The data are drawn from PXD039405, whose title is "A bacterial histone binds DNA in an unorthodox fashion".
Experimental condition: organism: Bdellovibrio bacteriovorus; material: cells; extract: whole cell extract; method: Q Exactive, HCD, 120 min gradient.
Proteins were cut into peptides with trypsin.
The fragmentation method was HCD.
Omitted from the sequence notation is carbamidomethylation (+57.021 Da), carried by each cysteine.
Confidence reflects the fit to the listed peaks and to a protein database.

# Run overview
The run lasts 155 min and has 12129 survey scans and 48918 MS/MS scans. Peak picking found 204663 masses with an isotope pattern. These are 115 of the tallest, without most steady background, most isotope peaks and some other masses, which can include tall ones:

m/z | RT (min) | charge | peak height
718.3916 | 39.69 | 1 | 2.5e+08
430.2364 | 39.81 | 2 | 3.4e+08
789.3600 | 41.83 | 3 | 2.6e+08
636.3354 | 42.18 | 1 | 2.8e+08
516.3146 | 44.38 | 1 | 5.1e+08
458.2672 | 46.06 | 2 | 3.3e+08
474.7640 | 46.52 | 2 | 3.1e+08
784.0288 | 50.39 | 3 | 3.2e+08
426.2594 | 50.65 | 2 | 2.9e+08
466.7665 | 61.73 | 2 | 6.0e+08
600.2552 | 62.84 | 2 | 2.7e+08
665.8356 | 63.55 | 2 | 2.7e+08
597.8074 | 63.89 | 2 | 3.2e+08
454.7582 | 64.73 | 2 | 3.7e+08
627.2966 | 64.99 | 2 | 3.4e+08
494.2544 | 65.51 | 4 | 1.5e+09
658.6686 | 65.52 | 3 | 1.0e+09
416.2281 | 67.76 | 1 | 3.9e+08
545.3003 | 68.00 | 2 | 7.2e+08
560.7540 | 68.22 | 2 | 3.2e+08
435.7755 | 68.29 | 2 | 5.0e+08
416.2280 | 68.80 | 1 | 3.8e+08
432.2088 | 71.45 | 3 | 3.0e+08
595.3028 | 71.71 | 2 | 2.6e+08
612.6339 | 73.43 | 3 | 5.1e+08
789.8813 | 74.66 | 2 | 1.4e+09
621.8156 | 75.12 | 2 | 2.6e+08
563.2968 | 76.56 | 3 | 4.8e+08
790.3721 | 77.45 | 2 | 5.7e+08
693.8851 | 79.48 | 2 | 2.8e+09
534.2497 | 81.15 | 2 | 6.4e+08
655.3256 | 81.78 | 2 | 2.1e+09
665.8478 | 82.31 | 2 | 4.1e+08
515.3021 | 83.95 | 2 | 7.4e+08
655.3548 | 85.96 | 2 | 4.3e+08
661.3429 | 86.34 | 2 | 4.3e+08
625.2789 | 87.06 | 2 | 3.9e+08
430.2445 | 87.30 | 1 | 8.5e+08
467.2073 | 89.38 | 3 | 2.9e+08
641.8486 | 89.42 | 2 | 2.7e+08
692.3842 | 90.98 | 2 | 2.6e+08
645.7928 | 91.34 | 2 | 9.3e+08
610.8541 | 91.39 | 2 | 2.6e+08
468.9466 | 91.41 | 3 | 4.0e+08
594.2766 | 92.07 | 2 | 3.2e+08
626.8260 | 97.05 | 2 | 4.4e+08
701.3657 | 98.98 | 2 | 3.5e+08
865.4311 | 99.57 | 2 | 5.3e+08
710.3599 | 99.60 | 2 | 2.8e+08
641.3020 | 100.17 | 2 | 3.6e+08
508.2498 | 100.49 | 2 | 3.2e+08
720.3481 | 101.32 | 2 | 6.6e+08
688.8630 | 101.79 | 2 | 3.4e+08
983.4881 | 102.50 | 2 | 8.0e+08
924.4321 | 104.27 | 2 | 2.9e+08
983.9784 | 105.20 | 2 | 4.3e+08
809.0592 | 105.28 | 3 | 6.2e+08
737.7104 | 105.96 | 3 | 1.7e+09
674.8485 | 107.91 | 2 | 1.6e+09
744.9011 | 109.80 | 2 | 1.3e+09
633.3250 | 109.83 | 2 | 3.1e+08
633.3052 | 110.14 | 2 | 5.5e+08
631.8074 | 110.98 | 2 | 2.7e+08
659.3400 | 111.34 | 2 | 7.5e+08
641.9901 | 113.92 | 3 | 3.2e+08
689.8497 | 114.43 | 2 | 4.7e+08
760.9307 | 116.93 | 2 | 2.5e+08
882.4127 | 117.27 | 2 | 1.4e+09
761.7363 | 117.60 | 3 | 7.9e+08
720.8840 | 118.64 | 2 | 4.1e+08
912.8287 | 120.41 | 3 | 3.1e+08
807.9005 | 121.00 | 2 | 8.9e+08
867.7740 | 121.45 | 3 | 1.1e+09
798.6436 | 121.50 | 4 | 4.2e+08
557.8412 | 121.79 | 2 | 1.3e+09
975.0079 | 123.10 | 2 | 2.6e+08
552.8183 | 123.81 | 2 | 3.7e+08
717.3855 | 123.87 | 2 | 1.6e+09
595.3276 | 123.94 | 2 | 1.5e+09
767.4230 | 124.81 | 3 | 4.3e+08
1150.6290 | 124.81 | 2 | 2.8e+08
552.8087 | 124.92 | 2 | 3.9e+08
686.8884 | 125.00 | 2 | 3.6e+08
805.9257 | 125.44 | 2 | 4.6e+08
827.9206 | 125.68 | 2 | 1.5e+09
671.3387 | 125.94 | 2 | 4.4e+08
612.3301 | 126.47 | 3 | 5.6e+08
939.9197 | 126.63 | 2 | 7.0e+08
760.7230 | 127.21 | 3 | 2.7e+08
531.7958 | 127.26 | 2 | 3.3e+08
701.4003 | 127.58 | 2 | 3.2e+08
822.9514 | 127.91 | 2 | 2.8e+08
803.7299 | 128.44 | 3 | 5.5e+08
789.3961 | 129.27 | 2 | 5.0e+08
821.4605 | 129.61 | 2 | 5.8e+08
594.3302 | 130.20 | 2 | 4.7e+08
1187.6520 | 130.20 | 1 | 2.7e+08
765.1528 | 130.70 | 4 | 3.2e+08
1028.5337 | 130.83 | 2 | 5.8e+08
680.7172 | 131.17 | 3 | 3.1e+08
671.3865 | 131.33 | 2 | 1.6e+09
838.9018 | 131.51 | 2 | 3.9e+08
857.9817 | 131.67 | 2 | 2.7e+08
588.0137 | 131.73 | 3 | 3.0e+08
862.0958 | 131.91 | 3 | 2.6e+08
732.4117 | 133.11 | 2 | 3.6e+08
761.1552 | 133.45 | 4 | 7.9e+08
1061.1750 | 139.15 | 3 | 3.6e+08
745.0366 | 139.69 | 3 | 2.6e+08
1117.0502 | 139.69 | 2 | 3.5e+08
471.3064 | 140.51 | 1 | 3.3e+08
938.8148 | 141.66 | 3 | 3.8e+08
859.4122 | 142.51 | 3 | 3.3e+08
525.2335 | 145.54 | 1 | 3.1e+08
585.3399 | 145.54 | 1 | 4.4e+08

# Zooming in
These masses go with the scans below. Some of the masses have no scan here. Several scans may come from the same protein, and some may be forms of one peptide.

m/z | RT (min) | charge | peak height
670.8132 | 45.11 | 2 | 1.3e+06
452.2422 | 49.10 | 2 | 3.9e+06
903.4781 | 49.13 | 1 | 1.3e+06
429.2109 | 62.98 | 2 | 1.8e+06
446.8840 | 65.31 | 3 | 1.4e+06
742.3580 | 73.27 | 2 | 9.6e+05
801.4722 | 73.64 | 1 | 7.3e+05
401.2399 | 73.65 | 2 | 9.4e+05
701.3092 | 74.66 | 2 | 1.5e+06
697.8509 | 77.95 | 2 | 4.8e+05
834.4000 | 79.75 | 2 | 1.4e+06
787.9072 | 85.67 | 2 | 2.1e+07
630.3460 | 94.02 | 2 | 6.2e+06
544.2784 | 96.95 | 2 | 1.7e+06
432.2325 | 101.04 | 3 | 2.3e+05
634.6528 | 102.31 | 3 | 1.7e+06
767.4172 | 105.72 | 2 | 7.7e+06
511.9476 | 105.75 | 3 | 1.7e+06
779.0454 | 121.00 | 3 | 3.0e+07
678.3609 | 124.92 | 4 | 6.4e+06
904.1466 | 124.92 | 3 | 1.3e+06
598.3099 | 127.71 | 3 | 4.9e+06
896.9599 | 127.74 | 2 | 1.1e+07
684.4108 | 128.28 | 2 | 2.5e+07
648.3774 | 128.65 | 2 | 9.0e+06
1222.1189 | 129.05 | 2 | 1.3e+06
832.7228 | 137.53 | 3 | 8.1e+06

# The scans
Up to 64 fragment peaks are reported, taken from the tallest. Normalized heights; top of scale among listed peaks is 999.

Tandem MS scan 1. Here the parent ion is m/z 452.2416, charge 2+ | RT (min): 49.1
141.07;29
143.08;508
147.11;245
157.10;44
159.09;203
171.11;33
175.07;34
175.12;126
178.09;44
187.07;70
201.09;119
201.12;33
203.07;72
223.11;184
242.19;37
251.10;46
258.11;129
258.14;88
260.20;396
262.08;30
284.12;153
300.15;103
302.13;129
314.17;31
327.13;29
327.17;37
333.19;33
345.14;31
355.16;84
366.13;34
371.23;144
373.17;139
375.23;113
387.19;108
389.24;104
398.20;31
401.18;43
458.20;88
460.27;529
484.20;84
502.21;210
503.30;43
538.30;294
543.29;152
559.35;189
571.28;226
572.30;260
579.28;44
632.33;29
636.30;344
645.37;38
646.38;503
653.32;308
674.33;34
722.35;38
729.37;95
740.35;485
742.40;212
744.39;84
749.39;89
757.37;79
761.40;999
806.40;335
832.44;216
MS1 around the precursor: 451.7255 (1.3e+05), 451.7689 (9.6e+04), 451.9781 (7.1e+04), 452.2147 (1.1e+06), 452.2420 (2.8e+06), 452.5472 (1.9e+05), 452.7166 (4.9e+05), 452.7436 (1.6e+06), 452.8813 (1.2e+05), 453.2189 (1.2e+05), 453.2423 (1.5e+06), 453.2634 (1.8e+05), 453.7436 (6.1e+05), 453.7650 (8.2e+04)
Proposed peptides:
  AADSVAEIK [near certain, 99%]
Protein: Fimbrial assembly membrane protein (pilN, Q6MPI9)
Ions assigned: y1 = 147.11, y2 = 260.20, y3 = 389.24, y4 = 460.27, y5 = 559.35, y6 = 646.38, y7 = 761.40, y8 = 832.44, b2 = 143.08, b3 = 258.11, b4 = 345.14, b8 = 757.37, y2-H2O = 242.19, y3-H2O = 371.23, b4-H2O = 327.13, VA internal = 171.11, DS-CO internal = 175.07, AD internal = 187.07, AE internal = 201.09, DS internal = 203.07, SVA internal = 258.14, DSV-H2O internal = 284.12, VAE internal = 300.15, DSV internal = 302.13, AEI internal = 314.17, ADSV internal = 373.17, SVAE internal = 387.19
Likely interfering peptide: YSDYVTR [z=2] - y1 = 175.12, b2 = 251.10, b3 = 366.13, y3 = 375.23, y4 = 538.30, y5 = 653.32, y6 = 740.35

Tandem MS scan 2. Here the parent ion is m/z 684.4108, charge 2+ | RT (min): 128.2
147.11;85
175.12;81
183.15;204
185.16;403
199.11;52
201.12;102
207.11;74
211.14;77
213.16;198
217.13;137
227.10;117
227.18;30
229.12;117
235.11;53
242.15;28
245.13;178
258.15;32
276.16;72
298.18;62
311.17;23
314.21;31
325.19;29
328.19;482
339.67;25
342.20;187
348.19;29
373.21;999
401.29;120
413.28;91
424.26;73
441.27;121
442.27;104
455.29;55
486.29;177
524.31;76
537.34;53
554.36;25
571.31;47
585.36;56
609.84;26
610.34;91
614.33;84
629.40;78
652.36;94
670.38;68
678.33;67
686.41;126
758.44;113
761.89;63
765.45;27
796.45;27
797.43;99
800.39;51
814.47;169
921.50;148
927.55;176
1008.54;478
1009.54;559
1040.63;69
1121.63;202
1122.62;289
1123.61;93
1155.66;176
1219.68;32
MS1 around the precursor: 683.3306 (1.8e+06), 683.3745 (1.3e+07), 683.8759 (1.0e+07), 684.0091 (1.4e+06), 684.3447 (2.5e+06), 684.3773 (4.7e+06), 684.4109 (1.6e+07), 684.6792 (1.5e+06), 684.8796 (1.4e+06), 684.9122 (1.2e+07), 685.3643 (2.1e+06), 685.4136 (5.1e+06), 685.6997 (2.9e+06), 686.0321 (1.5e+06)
Proposed peptides:
  VLDLLQTVIPEK [near certain, 99%]
Protein: Fimbrial assembly membrane protein (pilN, Q6MPI9)
Ions assigned: y1 = 147.11, y2 = 276.16, y3 = 373.21, y4 = 486.29, y5 = 585.36, y6 = 686.41, y7 = 814.47, y8 = 927.55, y9 = 1040.63, y10 = 1155.66, b2 = 213.16, b3 = 328.19, b4 = 441.27, b5 = 554.36, y2-H2O = 258.15, y7-H2O = 796.45, b7-H2O = 765.45, a2 = 185.16, a4 = 413.28, IP-CO internal = 183.15, PE-CO internal = 199.11, TV internal = 201.12, IP internal = 211.14, PE internal = 227.10, LL internal = 227.18, LD internal = 229.12, LQ internal = 242.15, TVI internal = 314.21, LDL internal = 342.20, LQTV internal = 442.27, LDLL internal = 455.29

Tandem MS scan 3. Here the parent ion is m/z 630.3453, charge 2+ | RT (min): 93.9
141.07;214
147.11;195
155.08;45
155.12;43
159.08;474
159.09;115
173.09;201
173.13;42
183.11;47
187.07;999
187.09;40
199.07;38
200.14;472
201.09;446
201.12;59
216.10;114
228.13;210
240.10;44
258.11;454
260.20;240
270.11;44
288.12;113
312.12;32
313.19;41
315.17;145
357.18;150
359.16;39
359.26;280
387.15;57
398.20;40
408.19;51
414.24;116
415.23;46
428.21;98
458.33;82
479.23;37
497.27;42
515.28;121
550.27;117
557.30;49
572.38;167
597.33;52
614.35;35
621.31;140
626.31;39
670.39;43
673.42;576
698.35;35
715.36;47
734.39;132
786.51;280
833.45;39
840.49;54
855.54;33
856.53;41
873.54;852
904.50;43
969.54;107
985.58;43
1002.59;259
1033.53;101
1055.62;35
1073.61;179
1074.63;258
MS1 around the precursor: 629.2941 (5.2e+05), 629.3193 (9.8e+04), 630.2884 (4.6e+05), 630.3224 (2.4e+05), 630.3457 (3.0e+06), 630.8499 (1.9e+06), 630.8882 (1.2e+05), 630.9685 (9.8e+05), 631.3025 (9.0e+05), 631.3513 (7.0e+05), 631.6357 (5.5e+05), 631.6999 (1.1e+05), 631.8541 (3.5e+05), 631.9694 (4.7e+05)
Proposed peptides:
  GEAESLTNVVLK [near certain, 99%]
Protein: Xaa-Pro aminopeptidase (pepP, Q6MN88)
Ions assigned: y1 = 147.11, y2 = 260.20, y3 = 359.26, y4 = 458.33, y5 = 572.38, y6 = 673.42, y7 = 786.51, y8 = 873.54, y9 = 1002.59, y10 = 1073.61, b2 = 187.07, b3 = 258.11, b4 = 387.15, y8-H2O = 855.54, y10-H2O = 1055.62, b3-H2O = 240.10, a2 = 159.08, a4 = 359.16, EA-CO internal = 173.09, SL-CO internal = 173.13, SL-H2O internal = 183.11, EA internal = 201.09, SL internal = 201.12, TN internal = 216.10, AES-H2O internal = 270.11, AES internal = 288.12, NVV internal = 313.19, TNV internal = 315.17, TNVV internal = 414.24
Likely interfering peptide: NIEAVLAAANM(ox)K [z=2] - b2 = 228.13, b3 = 357.18, y3 = 408.19, b4 = 428.21, y4 = 479.23, y5 = 550.27, y7 = 734.39, y8 = 833.45, y10 = 1033.53

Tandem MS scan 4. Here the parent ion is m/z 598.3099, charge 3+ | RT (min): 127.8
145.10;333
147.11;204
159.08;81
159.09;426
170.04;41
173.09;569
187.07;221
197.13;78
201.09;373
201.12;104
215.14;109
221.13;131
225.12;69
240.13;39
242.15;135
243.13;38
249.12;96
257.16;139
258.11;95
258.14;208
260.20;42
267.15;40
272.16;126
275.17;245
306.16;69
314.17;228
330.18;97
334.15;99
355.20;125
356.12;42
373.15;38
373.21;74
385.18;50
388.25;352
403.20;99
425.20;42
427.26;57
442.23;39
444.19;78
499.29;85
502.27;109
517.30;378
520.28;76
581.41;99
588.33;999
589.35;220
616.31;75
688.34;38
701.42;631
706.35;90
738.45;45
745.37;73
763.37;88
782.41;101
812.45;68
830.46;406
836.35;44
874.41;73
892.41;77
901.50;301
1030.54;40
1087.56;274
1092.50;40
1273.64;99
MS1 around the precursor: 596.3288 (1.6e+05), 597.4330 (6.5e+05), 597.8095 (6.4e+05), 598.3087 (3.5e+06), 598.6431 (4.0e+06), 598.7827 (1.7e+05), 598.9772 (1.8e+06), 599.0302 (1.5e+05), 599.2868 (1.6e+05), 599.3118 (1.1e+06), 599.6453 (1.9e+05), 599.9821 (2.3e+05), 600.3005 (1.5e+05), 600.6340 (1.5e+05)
Proposed peptides:
  TAVTFWGEAEIAELQK [near certain, 99%]
Protein: Lipoprotein (Bd1594, Q6MMN2)
Ions assigned: y1 = 147.11, y2 = 275.17, y3 = 388.25, y4 = 517.30, y5 = 588.33, y6 = 701.42, y7 = 830.46, y8 = 901.50, y9 = 1030.54, y10 = 1087.56, y11 = 1273.64, b2 = 173.09, b3 = 272.16, b4 = 373.21, b5 = 520.28, b6 = 706.35, b7 = 763.37, b8 = 892.41, b10 = 1092.50, y2-H2O = 257.16, y2-NH3 = 258.14, y4-H2O = 499.29, y7-H2O = 812.45, b4-H2O = 355.20, b5-H2O = 502.27, b6-H2O = 688.34, b7-H2O = 745.37, b8-H2O = 874.41, a2 = 145.10, GE-CO internal = 159.08, GE internal = 187.07, EA internal = 201.09, VT internal = 201.12, EI-CO internal = 215.14, TF-CO internal = 221.13, EI-H2O internal = 225.12, LQ internal = 242.15, EI internal = 243.13, TF internal = 249.12, GEA internal = 258.11, FW-CO internal = 306.16, AEI internal = 314.17, FW internal = 334.15, WGE internal = 373.15, AELQ internal = 442.23, WGEA internal = 444.19, imm. W = 159.09

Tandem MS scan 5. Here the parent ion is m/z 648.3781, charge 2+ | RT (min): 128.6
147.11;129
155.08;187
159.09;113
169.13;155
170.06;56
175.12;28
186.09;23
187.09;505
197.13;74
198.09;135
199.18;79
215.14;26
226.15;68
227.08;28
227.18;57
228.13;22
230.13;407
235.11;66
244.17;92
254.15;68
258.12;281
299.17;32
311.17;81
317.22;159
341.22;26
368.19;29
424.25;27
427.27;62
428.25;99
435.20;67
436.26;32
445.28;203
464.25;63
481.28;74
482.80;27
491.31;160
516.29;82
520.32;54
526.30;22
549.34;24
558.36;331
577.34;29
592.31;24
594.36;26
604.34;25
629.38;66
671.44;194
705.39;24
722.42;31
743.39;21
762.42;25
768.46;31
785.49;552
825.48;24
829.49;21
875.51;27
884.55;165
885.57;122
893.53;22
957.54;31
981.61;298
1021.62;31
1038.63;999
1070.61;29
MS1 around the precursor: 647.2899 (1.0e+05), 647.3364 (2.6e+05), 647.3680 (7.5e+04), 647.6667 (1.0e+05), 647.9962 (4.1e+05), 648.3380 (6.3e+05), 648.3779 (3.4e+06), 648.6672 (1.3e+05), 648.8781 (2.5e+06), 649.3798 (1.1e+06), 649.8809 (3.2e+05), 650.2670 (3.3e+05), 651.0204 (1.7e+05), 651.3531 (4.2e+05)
Proposed peptides:
  AWGPVNLLQGLK [near certain, 99%]
Protein: Lipoprotein (Bd1594, Q6MMN2)
Ions assigned: y1 = 147.11, y3 = 317.22, y4 = 445.28, y5 = 558.36, y6 = 671.44, y7 = 785.49, y8 = 884.55, y9 = 981.61, y9++ = 491.31, y10 = 1038.63, b2 = 258.12, y4-H2O = 427.27, y4-NH3 = 428.25, y7-NH3 = 768.46, y9-NH3++ = 482.80, y11-NH3++ = 604.34, a2 = 230.13, GP internal = 155.08, PV-CO internal = 169.13, QG internal = 186.09, PV internal = 197.13, LL-CO internal = 199.18, LL internal = 227.18, NL internal = 228.13, GPV internal = 254.15, LQG internal = 299.17, PVN internal = 311.17, NLL internal = 341.22, GPVN internal = 368.19, PVNL internal = 424.25, imm. W = 159.09

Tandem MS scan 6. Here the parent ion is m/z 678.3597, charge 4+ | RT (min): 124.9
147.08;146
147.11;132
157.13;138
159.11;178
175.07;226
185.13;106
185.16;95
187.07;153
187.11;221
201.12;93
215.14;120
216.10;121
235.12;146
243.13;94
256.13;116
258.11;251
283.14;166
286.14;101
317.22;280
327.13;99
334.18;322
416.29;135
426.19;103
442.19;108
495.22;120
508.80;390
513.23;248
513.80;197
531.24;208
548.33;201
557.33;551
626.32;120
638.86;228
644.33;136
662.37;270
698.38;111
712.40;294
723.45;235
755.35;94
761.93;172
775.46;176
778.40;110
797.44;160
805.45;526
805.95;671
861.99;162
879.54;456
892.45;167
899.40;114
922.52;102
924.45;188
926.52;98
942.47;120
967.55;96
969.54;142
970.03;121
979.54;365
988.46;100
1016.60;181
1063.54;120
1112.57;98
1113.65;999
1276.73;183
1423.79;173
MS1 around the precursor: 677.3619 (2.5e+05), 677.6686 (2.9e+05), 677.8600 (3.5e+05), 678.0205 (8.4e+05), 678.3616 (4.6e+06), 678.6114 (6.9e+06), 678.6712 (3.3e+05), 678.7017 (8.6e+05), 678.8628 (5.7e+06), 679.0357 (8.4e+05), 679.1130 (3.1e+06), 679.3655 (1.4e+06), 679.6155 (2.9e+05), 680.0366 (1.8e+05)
Proposed peptides:
  SSVDAALESGAISVFYPHGVGHLVGLK [near certain, 99%]
Protein: Xaa-Pro aminopeptidase (pepP, Q6MN88)
Ions assigned: y1 = 147.11, y3 = 317.22, y3++ = 159.11, y4 = 416.29, y7 = 723.45, y9 = 879.54, y10 = 1016.60, y10++ = 508.80, y11 = 1113.65, y11++ = 557.33, y12 = 1276.73, y12++ = 638.86, y13 = 1423.79, y13++ = 712.40, y14++ = 761.93, y15++ = 805.45, y16++ = 861.99, y19++ = 969.54, b2 = 175.07, b6 = 531.24, b7 = 644.33, b11 = 988.46, b3-H2O = 256.13, b5-H2O = 442.19, b6-H2O = 513.23, b7-H2O = 626.32, b8-H2O = 755.35, a2 = 147.08, AL-CO internal = 157.13, AL internal = 185.13, DA internal = 187.07, SV internal = 187.11, IS internal = 201.12, LE-CO internal = 215.14, SGA internal = 216.10, PH internal = 235.12, LE internal = 243.13, DAA internal = 258.11, VDA internal = 286.14, SVF internal = 334.18, y15++ M+1 = 805.95

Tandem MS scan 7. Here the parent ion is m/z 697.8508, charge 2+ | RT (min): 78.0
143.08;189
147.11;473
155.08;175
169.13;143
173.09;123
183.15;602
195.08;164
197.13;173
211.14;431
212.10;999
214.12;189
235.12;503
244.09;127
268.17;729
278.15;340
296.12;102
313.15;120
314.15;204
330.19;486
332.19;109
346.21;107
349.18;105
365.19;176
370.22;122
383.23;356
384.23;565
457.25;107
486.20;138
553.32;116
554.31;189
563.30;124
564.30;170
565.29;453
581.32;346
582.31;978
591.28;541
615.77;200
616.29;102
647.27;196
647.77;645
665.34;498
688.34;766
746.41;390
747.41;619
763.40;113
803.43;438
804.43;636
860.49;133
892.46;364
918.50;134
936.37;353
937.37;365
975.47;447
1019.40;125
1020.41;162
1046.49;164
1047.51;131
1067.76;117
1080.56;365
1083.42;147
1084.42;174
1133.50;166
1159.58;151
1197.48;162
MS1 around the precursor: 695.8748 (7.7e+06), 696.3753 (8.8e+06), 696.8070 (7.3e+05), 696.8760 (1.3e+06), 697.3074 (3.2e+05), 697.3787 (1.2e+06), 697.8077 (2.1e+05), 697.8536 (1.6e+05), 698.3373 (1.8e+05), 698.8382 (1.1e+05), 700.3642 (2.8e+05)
Proposed peptides:
  HPLAPTWPESMK with an M+1 precursor [near certain, 99%]
Protein: Activator of Hsp90 ATPase homologue 1/2-like C-terminal domain-containing protein (Bd3667, Q6MH87)
Ions assigned: y1 = 147.11, y2 = 278.15, y3 = 365.19, y5 = 591.28, y8 = 975.47, y9 = 1046.49, y10 = 1159.58, b2 = 235.12, b7 = 803.43, b3-H2O = 330.19, precursor-H2O++ = 688.34, b7 M+1 = 804.43

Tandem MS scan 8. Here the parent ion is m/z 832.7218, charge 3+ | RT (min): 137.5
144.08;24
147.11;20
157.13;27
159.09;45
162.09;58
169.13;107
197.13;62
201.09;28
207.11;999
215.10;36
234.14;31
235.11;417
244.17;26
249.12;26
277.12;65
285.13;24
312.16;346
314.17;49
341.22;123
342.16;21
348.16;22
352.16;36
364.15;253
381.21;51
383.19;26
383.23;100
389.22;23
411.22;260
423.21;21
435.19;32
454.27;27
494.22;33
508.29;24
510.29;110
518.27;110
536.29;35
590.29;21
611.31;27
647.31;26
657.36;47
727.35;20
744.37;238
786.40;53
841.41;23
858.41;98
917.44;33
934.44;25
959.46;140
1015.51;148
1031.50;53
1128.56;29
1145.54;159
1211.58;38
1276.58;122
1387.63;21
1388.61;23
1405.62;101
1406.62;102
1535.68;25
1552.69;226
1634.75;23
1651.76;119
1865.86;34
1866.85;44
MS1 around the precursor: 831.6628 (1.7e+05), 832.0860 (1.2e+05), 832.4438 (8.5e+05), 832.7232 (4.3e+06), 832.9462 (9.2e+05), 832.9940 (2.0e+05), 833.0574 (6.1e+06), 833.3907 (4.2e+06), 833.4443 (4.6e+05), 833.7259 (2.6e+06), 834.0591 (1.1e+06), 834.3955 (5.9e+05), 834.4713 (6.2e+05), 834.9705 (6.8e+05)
Proposed peptides:
  SFEAPVDVVFEMWTNPEHFSK [near certain, 99%]
Protein: Activator of Hsp90 ATPase homologue 1/2-like C-terminal domain-containing protein (Bd3667, Q6MH87)
Ions assigned: y1 = 147.11, y2 = 234.14, y3 = 381.21, y4 = 518.27, y5 = 647.31, y6 = 744.37, y7 = 858.41, y8 = 959.46, y9 = 1145.54, y10 = 1276.58, y11 = 1405.62, y12 = 1552.69, y13 = 1651.76, y15 = 1865.86, y17++ = 1031.50, b2 = 235.11, b3 = 364.15, b4 = 435.19, y6-NH3 = 727.35, a2 = 207.11, PV-CO internal = 169.13, PV internal = 197.13, EA internal = 201.09, VD internal = 215.10, FE-CO internal = 249.12, FE internal = 277.12, HF internal = 285.13, PVD internal = 312.16, VDV internal = 314.17, FEA internal = 348.16, APVD internal = 383.19, PVDV internal = 411.22, PVDVV internal = 510.29, PVDVVF internal = 657.36, imm. W = 159.09, y11 M+1 = 1406.62, y15 M+1 = 1866.85
Likely interfering peptide: AIFGFIPDSDLFPPK [z=2] - y2 = 244.17, y3 = 341.22, b4 = 389.22, b5 = 536.29, y9 = 1015.51

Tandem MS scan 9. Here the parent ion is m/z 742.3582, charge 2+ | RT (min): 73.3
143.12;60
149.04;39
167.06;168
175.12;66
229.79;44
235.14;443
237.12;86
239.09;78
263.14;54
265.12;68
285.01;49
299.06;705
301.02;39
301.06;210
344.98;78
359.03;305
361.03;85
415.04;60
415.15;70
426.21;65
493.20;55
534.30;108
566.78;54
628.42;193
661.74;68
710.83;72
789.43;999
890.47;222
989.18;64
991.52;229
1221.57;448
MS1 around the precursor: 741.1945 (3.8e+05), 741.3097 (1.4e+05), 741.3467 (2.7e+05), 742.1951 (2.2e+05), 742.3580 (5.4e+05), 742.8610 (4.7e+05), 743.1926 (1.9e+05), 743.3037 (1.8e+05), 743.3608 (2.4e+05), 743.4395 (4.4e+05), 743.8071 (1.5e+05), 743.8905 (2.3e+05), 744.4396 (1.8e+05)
Proposed peptides:
  YVDDTTPSAPVYR [near certain, 99%]
Protein: Lipoprotein (Bd1594, Q6MMN2)
Ions assigned: y1 = 175.12, y4 = 534.30, y7 = 789.43, y8 = 890.47, y9 = 991.52, y11 = 1221.57, b2 = 263.14, b4 = 493.20, a2 = 235.14

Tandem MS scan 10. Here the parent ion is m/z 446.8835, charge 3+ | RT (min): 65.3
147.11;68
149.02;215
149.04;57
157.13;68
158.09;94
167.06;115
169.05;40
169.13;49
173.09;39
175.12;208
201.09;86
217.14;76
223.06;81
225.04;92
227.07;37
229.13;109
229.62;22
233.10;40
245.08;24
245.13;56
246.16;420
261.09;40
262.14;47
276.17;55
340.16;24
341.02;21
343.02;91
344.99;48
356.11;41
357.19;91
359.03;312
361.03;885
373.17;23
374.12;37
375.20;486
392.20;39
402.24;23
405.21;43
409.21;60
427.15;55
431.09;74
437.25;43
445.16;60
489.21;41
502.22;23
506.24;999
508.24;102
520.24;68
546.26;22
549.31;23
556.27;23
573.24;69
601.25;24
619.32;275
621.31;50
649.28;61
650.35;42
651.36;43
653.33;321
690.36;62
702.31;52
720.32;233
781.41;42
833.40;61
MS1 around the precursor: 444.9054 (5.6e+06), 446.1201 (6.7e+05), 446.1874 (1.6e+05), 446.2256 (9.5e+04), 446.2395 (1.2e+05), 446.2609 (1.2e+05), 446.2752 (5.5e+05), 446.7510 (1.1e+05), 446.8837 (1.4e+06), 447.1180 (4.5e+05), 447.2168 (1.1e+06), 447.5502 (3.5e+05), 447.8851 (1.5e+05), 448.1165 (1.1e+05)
Proposed peptides:
  FKEDEALMEAR [near certain, 99%]
Protein: Fimbrial assembly membrane protein (pilN, Q6MPI9)
Ions assigned: y1 = 175.12, y2 = 246.16, y3 = 375.20, y4 = 506.24, y5 = 619.32, y6 = 690.36, b2 = 276.17, b3 = 405.21, b4 = 520.24, b5 = 649.28, b6 = 720.32, b7 = 833.40, y1-NH3 = 158.09, y2-NH3 = 229.13, y3-H2O = 357.19, y4-NH3 = 489.21, b6-H2O = 702.31, EA-CO internal = 173.09, EA internal = 201.09, LM-CO internal = 217.14, ED-H2O internal = 227.07, ME-CO internal = 233.10, ED internal = 245.08, LM internal = 245.13, ME internal = 261.09, EDE-H2O internal = 356.11, KED internal = 373.17, EDE internal = 374.12, EDEA internal = 445.16, KEDE internal = 502.22

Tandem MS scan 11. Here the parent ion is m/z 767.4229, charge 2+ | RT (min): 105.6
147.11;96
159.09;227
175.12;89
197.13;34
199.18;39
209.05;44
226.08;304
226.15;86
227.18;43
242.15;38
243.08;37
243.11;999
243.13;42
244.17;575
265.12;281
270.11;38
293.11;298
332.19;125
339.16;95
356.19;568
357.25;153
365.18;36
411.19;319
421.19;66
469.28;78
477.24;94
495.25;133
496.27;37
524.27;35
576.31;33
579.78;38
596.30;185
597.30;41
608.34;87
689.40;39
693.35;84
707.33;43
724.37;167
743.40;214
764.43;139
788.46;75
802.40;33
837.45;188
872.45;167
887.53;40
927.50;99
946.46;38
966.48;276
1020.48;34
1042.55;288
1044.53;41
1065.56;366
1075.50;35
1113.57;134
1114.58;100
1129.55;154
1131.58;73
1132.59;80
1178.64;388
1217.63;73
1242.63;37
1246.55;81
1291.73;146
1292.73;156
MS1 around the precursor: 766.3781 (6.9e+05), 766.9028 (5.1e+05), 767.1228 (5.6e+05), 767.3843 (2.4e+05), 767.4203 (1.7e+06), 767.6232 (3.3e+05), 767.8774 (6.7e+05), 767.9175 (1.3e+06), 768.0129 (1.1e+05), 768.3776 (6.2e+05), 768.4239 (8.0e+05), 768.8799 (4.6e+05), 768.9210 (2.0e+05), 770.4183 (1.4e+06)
Proposed peptides:
  NQILVELQTYNAK [very likely, 90%]
Protein: Fimbrial assembly membrane protein (pilN, Q6MPI9)
Ions assigned: y1 = 147.11, y3 = 332.19, y4 = 495.25, y5 = 596.30, y6 = 724.37, y7 = 837.45, y8 = 966.48, y9 = 1065.56, y10 = 1178.64, y11 = 1291.73, b2 = 243.11, b3 = 356.19, b4 = 469.28, y6-NH3 = 707.33, b2-NH3 = 226.08, b3-NH3 = 339.16, IL-CO internal = 199.18, IL internal = 227.18, QI internal = 242.15, EL internal = 243.13, TY internal = 265.12, y11 M+1 = 1292.73
Likely interfering peptide: ASEIDEVVLVGGSTR [z=2] - y1 = 175.12, y5 = 477.24, y6 = 576.31, y7 = 689.40, y8 = 788.46, y9 = 887.53

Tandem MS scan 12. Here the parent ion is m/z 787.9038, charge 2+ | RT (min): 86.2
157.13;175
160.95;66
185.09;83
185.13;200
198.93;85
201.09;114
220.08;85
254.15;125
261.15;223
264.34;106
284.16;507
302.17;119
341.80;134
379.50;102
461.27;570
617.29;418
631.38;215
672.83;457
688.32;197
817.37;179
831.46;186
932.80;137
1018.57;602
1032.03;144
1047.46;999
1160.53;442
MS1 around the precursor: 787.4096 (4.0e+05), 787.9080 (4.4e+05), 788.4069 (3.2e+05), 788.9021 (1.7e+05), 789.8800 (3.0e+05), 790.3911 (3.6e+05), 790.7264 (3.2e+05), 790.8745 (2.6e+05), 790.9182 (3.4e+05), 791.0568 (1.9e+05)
Proposed peptides:
  TTVLLTEEAPDETR [very likely, 90%]
Protein: Activator of Hsp90 ATPase homologue 1/2-like C-terminal domain-containing protein (Bd3667, Q6MH87)
Ions assigned: y5 = 617.29, y6 = 688.32, y7 = 817.37, y9 = 1047.46, y10 = 1160.53, b3 = 302.17, b2-H2O = 185.09, b3-H2O = 284.16, EA internal = 201.09

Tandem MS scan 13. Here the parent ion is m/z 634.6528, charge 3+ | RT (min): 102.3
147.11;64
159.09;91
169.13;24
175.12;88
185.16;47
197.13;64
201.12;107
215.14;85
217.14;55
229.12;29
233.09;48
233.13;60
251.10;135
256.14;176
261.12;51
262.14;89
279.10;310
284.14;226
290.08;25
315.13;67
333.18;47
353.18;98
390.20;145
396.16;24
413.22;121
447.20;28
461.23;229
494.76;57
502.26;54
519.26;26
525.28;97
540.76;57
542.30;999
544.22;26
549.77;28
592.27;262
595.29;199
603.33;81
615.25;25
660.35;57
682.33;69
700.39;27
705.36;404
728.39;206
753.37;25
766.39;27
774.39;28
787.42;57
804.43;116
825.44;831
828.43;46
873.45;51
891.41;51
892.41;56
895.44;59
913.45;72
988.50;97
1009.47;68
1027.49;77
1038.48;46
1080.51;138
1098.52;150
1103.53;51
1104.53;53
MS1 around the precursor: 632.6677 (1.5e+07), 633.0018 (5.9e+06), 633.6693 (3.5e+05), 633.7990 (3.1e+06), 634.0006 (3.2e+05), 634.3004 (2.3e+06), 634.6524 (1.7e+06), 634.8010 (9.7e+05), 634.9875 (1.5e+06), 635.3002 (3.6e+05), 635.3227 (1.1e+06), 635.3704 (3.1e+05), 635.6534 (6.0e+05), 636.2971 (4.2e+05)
Proposed peptides:
  ELQLHYENAVLMAGADK [near certain, 99%]
Protein: Xaa-Pro aminopeptidase (pepP, Q6MN88)
Ions assigned: y1 = 147.11, y2 = 262.14, y3 = 333.18, y4 = 390.20, y5 = 461.23, y6 = 592.27, y7 = 705.36, y7++ = 353.18, y8 = 804.43, y14++ = 766.39, b7 = 913.45, b8 = 1027.49, b9 = 1098.52, b9++ = 549.77, b5-H2O = 603.33, b7-H2O = 895.44, b8-H2O = 1009.47, b9-H2O = 1080.51, b9-H2O++ = 540.76, a2 = 215.14, ENA internal = 315.13

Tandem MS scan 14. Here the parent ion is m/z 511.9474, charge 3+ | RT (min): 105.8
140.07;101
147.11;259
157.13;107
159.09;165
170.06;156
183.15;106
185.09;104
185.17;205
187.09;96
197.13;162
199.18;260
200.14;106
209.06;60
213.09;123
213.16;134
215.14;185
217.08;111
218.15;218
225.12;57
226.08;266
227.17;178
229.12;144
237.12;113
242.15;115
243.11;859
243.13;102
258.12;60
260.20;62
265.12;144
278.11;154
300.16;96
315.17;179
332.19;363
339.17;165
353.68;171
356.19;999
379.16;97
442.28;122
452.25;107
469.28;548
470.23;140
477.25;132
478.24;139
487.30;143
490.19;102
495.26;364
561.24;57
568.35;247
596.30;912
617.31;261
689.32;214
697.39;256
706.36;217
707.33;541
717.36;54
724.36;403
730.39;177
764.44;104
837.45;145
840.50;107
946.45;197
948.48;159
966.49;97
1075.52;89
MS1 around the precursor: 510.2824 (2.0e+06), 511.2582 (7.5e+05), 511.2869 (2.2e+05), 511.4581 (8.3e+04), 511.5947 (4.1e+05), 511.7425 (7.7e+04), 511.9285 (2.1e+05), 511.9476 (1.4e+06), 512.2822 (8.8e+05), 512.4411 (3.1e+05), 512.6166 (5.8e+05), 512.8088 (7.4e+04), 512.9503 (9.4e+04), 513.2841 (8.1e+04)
The same neutral mass as scan 11, at another charge and at about the same time. Shared peaks include that scan's b4, y1, y3, y4, y5, y6, y7 and y8.
Proposed peptides:
  NQILVELQTYNAK [near certain, 99%]
Protein: Fimbrial assembly membrane protein (pilN, Q6MPI9)
Ions assigned: y1 = 147.11, y2 = 218.15, y3 = 332.19, y4 = 495.26, y5 = 596.30, y6 = 724.36, y7 = 837.45, y8 = 966.49, b2 = 243.11, b3 = 356.19, b4 = 469.28, b5 = 568.35, b6 = 697.39, y2-H2O = 200.14, y3-NH3 = 315.17, y4-H2O = 477.25, y6-H2O = 706.36, y6-NH3 = 707.33, y6-H2O++ = 353.68, y8-H2O = 948.48, b2-NH3 = 226.08, b3-NH3 = 339.17, b4-NH3 = 452.25, LV-CO internal = 185.17, IL-CO internal = 199.18, LV internal = 213.16, EL-CO internal = 215.14, EL-H2O internal = 225.12, IL internal = 227.17, VE internal = 229.12, TY-CO internal = 237.12, QI internal = 242.15, EL internal = 243.13, TY internal = 265.12, YN internal = 278.11, TYN internal = 379.16

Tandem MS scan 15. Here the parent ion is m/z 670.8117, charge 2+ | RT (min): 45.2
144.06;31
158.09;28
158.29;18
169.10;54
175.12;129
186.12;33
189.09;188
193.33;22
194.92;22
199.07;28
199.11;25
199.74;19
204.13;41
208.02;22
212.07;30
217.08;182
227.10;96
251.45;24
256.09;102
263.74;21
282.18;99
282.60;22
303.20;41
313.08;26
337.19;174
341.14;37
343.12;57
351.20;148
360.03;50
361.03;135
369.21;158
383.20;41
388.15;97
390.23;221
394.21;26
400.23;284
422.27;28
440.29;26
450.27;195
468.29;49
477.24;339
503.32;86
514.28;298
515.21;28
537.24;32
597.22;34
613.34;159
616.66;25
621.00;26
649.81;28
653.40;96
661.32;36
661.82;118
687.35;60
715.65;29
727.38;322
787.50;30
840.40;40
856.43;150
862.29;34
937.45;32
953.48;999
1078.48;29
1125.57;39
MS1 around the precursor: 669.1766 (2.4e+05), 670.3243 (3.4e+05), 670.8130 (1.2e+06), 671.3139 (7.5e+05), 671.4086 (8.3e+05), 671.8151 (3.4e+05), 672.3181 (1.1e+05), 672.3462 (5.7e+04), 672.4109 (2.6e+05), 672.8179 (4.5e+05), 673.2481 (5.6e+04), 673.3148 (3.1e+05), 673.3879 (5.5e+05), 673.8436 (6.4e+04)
Proposed peptides:
  DTGNPENVNPQR [near certain, 99%]
Protein: Xaa-Pro aminopeptidase (pepP, Q6MN88)
Ions assigned: y1 = 175.12, y3 = 400.23, y4 = 514.28, y5 = 613.34, y6 = 727.38, y7 = 856.43, y8 = 953.48, y8++ = 477.24, b2 = 217.08, b4 = 388.15, y1-NH3 = 158.09, y3-NH3 = 383.20, b2-H2O = 199.07, b3-H2O = 256.09, b6-NH3 = 597.22, a2 = 189.09, precursor-H2O++ = 661.82, PE-CO internal = 199.11, PE internal = 227.10, NPE internal = 341.14

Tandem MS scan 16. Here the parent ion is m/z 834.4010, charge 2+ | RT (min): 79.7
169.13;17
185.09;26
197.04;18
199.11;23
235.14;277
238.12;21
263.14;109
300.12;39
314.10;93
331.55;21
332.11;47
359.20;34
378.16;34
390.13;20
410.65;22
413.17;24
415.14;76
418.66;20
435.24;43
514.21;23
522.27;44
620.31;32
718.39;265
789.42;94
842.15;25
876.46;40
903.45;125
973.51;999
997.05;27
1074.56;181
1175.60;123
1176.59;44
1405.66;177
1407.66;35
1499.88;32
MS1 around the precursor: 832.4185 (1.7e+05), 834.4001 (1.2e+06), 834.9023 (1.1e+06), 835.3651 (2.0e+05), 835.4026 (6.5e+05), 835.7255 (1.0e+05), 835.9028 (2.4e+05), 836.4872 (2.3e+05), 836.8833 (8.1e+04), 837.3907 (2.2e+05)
Against scan 9, the neutral mass is about 184.09 Da heavier. Shared peaks include scan 9's b2. Moved by the same mass: scan 9's y1 to 359.20 (y3 here), y4 to 718.39 (y6 here), y7 to 973.51 (y9 here), y8 to 1074.56 (y10 here), y9 to 1175.60 (y11 here).
Proposed peptides:
  YVDDTTPSAPVYRPS [near certain, 99%]
Protein: Lipoprotein (Bd1594, Q6MMN2)
Ions assigned: y3 = 359.20, y4 = 522.27, y6 = 718.39, y7 = 789.42, y8 = 876.46, y9 = 973.51, y10 = 1074.56, y11 = 1175.60, y13 = 1405.66, b2 = 263.14, b3 = 378.16, y2-H2O = 185.09, a2 = 235.14, TP internal = 199.11, DDT-H2O internal = 314.10, DDT internal = 332.11

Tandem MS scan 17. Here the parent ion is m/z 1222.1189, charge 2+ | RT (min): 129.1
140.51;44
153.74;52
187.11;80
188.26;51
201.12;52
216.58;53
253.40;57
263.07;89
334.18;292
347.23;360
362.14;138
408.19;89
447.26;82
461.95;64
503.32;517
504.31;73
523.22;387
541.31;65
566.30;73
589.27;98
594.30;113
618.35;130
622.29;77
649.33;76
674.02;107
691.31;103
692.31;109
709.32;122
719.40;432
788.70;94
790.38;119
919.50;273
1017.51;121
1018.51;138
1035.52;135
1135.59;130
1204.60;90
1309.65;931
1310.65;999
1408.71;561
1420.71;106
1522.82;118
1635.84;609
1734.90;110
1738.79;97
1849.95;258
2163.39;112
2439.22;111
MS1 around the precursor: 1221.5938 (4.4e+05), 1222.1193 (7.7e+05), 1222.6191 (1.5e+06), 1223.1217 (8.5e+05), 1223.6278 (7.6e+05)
Proposed peptides:
  SVFLM(ox)DVNLVSSSETVTDGVSLK [near certain, 99%]
Protein: Fimbrial assembly membrane protein (pilN, Q6MPI9)
Ions assigned: y3 = 347.23, y5 = 503.32, y6 = 618.35, y7 = 719.40, y9 = 919.50, y11 = 1135.59, y13 = 1309.65, y14 = 1408.71, y16 = 1635.84, y17 = 1734.90, y18 = 1849.95, b2 = 187.11, b3 = 334.18, b4 = 447.26, b5 = 594.30, b6 = 709.32, b9 = 1035.52, b6-H2O = 691.31, b7-H2O = 790.38, b9-H2O = 1017.51, b11-NH3 = 1204.60, TV internal = 201.12, M(ox)D internal = 263.07, M(ox)DV internal = 362.14, FLM(ox) internal = 408.19, FLM(ox)D internal = 523.22, b9-H2O M+1 = 1018.51, y13 M+1 = 1310.65

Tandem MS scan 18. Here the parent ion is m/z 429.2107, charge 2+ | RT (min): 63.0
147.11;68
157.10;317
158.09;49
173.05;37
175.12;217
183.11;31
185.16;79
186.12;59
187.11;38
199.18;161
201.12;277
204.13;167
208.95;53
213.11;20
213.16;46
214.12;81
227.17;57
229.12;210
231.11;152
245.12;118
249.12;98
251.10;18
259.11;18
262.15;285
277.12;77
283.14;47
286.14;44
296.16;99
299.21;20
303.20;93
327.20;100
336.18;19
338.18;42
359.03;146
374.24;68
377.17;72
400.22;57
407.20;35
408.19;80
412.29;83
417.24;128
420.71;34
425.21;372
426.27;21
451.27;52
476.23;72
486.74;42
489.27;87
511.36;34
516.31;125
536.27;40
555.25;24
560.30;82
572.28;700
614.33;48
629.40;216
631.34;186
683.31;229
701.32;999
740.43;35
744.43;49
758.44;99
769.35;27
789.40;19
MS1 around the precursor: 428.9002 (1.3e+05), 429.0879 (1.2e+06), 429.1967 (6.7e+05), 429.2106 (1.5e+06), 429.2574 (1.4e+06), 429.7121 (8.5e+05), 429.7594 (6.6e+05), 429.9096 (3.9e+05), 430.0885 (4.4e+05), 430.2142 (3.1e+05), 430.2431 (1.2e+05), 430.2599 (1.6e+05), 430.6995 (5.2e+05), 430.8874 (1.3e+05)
Proposed peptides:
  GVEFYSR [near certain, 99%]
Protein: Activator of Hsp90 ATPase homologue 1/2-like C-terminal domain-containing protein (Bd3667, Q6MH87)
Ions assigned: y1 = 175.12, y2 = 262.15, y3 = 425.21, y4 = 572.28, y5 = 701.32, b2 = 157.10, b3 = 286.14, y1-NH3 = 158.09, y2-NH3 = 245.12, y3-H2O = 407.20, y3-NH3 = 408.19, y4-NH3 = 555.25, EF-CO internal = 249.12, YS internal = 251.10, EF-H2O internal = 259.11, EF internal = 277.12
Likely interfering peptide: VEIVNVGK [z=2] - y1 = 147.11, y2 = 204.13, b2 = 229.12, y3 = 303.20, y4 = 417.24, y5 = 516.31, y6 = 629.40, y7 = 758.44

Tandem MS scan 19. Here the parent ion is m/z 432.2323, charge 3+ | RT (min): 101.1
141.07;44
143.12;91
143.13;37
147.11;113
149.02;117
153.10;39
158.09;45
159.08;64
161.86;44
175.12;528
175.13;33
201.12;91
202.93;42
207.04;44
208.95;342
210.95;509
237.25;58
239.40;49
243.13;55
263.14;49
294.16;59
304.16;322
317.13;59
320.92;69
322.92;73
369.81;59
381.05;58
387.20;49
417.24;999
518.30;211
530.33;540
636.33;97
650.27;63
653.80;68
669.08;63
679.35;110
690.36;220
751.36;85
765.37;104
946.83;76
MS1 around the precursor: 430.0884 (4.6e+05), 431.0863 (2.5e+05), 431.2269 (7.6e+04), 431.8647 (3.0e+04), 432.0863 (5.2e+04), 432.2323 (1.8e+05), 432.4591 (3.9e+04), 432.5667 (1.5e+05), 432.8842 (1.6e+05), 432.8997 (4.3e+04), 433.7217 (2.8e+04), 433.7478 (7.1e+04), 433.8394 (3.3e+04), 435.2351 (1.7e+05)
Proposed peptides:
  KFEISCLLER [near certain, 99%]
Protein: Fimbrial assembly membrane protein (pilN, Q6MPI9)
Ions assigned: y1 = 175.12, y2 = 304.16, y3 = 417.24, y4 = 530.33, y5 = 690.36, b4 = 518.30, b6 = 765.37, y1-NH3 = 158.09, b3-H2O = 387.20, b5-H2O++ = 294.16, IS internal = 201.12, EI internal = 243.13

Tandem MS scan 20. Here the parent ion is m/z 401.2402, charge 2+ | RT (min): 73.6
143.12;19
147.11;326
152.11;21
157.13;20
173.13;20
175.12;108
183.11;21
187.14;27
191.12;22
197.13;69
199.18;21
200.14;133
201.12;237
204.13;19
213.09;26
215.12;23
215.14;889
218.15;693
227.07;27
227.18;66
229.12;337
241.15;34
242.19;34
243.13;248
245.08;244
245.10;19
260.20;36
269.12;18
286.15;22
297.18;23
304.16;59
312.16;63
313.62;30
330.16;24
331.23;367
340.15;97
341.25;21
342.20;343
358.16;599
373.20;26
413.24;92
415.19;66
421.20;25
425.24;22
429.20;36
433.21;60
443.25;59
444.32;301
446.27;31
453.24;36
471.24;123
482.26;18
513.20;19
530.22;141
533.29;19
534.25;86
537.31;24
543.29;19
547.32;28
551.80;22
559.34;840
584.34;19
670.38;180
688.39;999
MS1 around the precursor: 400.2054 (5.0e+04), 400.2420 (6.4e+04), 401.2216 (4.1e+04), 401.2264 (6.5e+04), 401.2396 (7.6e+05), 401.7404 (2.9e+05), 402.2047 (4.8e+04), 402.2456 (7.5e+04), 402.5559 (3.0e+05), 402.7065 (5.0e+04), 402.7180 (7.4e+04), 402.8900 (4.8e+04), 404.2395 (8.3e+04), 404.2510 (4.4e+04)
Proposed peptides:
  LEDLLAK [near certain, 99%]
Protein: Activator of Hsp90 ATPase homologue 1/2-like C-terminal domain-containing protein (Bd3667, Q6MH87)
Ions assigned: y1 = 147.11, y2 = 218.15, y3 = 331.23, y4 = 444.32, y5 = 559.34, y6 = 688.39, b2 = 243.13, b3 = 358.16, b4 = 471.24, y2-H2O = 200.14, y2-NH3 = 201.12, y6-H2O = 670.38, b3-H2O = 340.15, b4-H2O = 453.24, a2 = 215.14, a3 = 330.16, a4 = 443.25, LL-CO internal = 199.18, ED-H2O internal = 227.07, LL internal = 227.18, DL internal = 229.12, ED internal = 245.08, DLL internal = 342.20, DLLA internal = 413.24

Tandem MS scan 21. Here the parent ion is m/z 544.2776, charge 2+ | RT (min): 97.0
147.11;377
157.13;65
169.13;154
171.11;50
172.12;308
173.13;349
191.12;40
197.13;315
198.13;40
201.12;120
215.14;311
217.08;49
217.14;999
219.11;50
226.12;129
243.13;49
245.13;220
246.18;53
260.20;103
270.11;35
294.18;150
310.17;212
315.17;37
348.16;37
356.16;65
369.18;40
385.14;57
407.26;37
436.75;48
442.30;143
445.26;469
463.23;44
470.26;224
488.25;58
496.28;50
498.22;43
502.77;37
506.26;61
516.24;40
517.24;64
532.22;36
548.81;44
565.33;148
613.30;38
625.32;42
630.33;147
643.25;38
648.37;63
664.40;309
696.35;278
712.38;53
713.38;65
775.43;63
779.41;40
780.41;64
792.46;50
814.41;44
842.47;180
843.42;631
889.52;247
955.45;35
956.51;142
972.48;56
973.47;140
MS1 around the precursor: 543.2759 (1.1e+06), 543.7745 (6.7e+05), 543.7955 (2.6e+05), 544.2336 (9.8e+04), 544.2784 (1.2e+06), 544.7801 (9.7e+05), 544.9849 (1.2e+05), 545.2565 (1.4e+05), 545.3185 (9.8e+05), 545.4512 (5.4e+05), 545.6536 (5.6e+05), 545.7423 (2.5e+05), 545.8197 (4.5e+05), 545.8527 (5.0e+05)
Proposed peptides:
  MLFAESVYK [near certain, 99%]
Protein: Xaa-Pro aminopeptidase (pepP, Q6MN88)
Ions assigned: y1 = 147.11, y2 = 310.17, y4 = 496.28, y5 = 625.32, y6 = 696.35, y7 = 843.42, y8 = 956.51, b2 = 245.13, a2 = 217.14, FAE internal = 348.16

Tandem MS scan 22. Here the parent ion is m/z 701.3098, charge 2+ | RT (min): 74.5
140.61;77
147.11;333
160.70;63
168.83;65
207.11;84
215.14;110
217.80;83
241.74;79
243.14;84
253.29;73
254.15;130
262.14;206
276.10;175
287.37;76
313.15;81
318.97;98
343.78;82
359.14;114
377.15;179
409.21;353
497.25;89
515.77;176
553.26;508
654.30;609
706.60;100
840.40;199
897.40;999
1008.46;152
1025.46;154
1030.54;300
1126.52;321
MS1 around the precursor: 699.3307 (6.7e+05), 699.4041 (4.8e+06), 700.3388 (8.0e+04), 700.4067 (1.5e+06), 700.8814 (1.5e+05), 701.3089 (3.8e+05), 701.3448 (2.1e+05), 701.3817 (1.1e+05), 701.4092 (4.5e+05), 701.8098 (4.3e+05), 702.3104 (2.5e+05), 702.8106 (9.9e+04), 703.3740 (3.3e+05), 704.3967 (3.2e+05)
Proposed peptides:
  AGM(ox)TQGWTGSFDK [near certain, 99%]
Protein: Activator of Hsp90 ATPase homologue 1/2-like C-terminal domain-containing protein (Bd3667, Q6MH87)
Ions assigned: y1 = 147.11, y2 = 262.14, y3 = 409.21, y5 = 553.26, y6 = 654.30, y7 = 840.40, y8 = 897.40, y9 = 1025.46, y10 = 1126.52, b3 = 276.10, b4 = 377.15, b4-CH4SO = 313.15, b4-H2O = 359.14

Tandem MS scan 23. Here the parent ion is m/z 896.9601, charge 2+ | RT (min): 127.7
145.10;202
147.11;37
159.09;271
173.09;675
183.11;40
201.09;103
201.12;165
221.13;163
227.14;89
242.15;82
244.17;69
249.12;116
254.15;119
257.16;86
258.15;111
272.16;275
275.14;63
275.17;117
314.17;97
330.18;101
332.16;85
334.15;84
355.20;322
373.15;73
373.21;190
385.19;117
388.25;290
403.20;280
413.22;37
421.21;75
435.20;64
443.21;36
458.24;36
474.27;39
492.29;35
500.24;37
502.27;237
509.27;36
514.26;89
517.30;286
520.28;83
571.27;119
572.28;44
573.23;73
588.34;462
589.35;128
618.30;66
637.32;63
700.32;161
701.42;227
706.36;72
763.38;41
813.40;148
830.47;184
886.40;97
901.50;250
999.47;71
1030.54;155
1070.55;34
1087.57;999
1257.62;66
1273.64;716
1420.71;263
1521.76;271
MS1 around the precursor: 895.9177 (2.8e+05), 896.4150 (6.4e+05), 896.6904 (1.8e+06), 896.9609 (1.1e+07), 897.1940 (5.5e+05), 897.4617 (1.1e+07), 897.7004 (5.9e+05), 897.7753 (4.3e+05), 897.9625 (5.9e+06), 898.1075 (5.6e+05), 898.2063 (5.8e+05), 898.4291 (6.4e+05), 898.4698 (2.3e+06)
Same neutral mass as scan 4, at another charge and at about the same time. Recurring here: that scan's y4, y5, y6, y7, y8, y9, y10 and y11.
Proposed peptides:
  TAVTFWGEAEIAELQK [near certain, 99%]
Protein: Lipoprotein (Bd1594, Q6MMN2)
Ions assigned: y1 = 147.11, y2 = 275.17, y3 = 388.25, y4 = 517.30, y5 = 588.34, y6 = 701.42, y7 = 830.47, y8 = 901.50, y9 = 1030.54, y10 = 1087.57, y11 = 1273.64, y11++ = 637.32, y12 = 1420.71, y13 = 1521.76, b2 = 173.09, b3 = 272.16, b4 = 373.21, b5 = 520.28, b6 = 706.36, b7 = 763.38, y2-H2O = 257.16, y2-NH3 = 258.15, b3-H2O = 254.15, b4-H2O = 355.20, b5-H2O = 502.27, a2 = 145.10, a3 = 244.17, a5 = 492.29, VT-H2O internal = 183.11, EA internal = 201.09, VT internal = 201.12, TF-CO internal = 221.13, LQ internal = 242.15, TF internal = 249.12, AEI internal = 314.17, FW internal = 334.15, WGE internal = 373.15, TFW internal = 435.20, EAEI internal = 443.21, imm. W = 159.09

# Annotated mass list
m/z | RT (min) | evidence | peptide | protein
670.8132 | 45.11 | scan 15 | DTGNPENVNPQR | pepP
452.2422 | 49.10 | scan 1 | AADSVAEIK | pilN
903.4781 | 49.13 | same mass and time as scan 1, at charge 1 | AADSVAEIK | pilN
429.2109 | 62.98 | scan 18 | GVEFYSR | Activator of Hsp90 ATPase homologue 1/2-like C-terminal domain-containing protein (Q6MH87)
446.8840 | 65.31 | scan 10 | FKEDEALMEAR | pilN
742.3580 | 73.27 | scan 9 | YVDDTTPSAPVYR | Lipoprotein (Q6MMN2)
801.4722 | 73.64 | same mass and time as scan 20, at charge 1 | LEDLLAK | Activator of Hsp90 ATPase homologue 1/2-like C-terminal domain-containing protein (Q6MH87)
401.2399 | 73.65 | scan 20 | LEDLLAK | Activator of Hsp90 ATPase homologue 1/2-like C-terminal domain-containing protein (Q6MH87)
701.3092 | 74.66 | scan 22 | AGM(ox)TQGWTGSFDK | Activator of Hsp90 ATPase homologue 1/2-like C-terminal domain-containing protein (Q6MH87)
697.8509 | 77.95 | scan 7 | HPLAPTWPESMK with an M+1 precursor | Activator of Hsp90 ATPase homologue 1/2-like C-terminal domain-containing protein (Q6MH87)
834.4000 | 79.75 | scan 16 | YVDDTTPSAPVYRPS | Lipoprotein (Q6MMN2)
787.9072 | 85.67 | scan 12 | TTVLLTEEAPDETR | Activator of Hsp90 ATPase homologue 1/2-like C-terminal domain-containing protein (Q6MH87)
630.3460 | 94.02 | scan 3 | GEAESLTNVVLK | pepP
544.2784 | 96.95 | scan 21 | MLFAESVYK | pepP
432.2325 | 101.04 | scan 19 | KFEISCLLER | pilN
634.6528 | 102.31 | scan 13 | ELQLHYENAVLMAGADK | pepP
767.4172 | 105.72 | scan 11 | NQILVELQTYNAK | pilN
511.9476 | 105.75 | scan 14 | NQILVELQTYNAK | pilN
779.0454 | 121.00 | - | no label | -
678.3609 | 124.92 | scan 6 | SSVDAALESGAISVFYPHGVGHLVGLK | pepP
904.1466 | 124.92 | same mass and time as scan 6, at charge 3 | SSVDAALESGAISVFYPHGVGHLVGLK | pepP
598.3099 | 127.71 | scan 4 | TAVTFWGEAEIAELQK | Lipoprotein (Q6MMN2)
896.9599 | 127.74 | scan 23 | TAVTFWGEAEIAELQK | Lipoprotein (Q6MMN2)
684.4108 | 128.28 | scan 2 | VLDLLQTVIPEK | pilN
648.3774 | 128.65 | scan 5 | AWGPVNLLQGLK | Lipoprotein (Q6MMN2)
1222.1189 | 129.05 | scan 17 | SVFLM(ox)DVNLVSSSETVTDGVSLK | pilN
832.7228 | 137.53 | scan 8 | SFEAPVDVVFEMWTNPEHFSK | Activator of Hsp90 ATPase homologue 1/2-like C-terminal domain-containing protein (Q6MH87)

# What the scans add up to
- Scans 1, 2, 10, 11, 14, 17 and 19: 6 peptides of Fimbrial assembly membrane protein (pilN, Q6MPI9). These scans cover residues 72-93, 95-105, 122-133 and 168-200 of its 203 residues.
- Scans 3, 6, 13, 15 and 21: 5 peptides of Xaa-Pro aminopeptidase (pepP, Q6MN88). These scans cover residues 1-9, 181-197, 304-330, 333-344 and 413-424 of its 424 residues.
- Scans 4, 5, 9, 16 and 23: 4 peptides of Lipoprotein (Bd1594, Q6MMN2). These scans cover residues 44-55 and 67-97 of its 141 residues.
- Scans 7, 8, 12, 18, 20 and 22: 6 peptides of Activator of Hsp90 ATPase homologue 1/2-like C-terminal domain-containing protein (Bd3667, Q6MH87). These scans cover residues 163-183, 214-220, 248-273 and 297-316 of its 317 residues.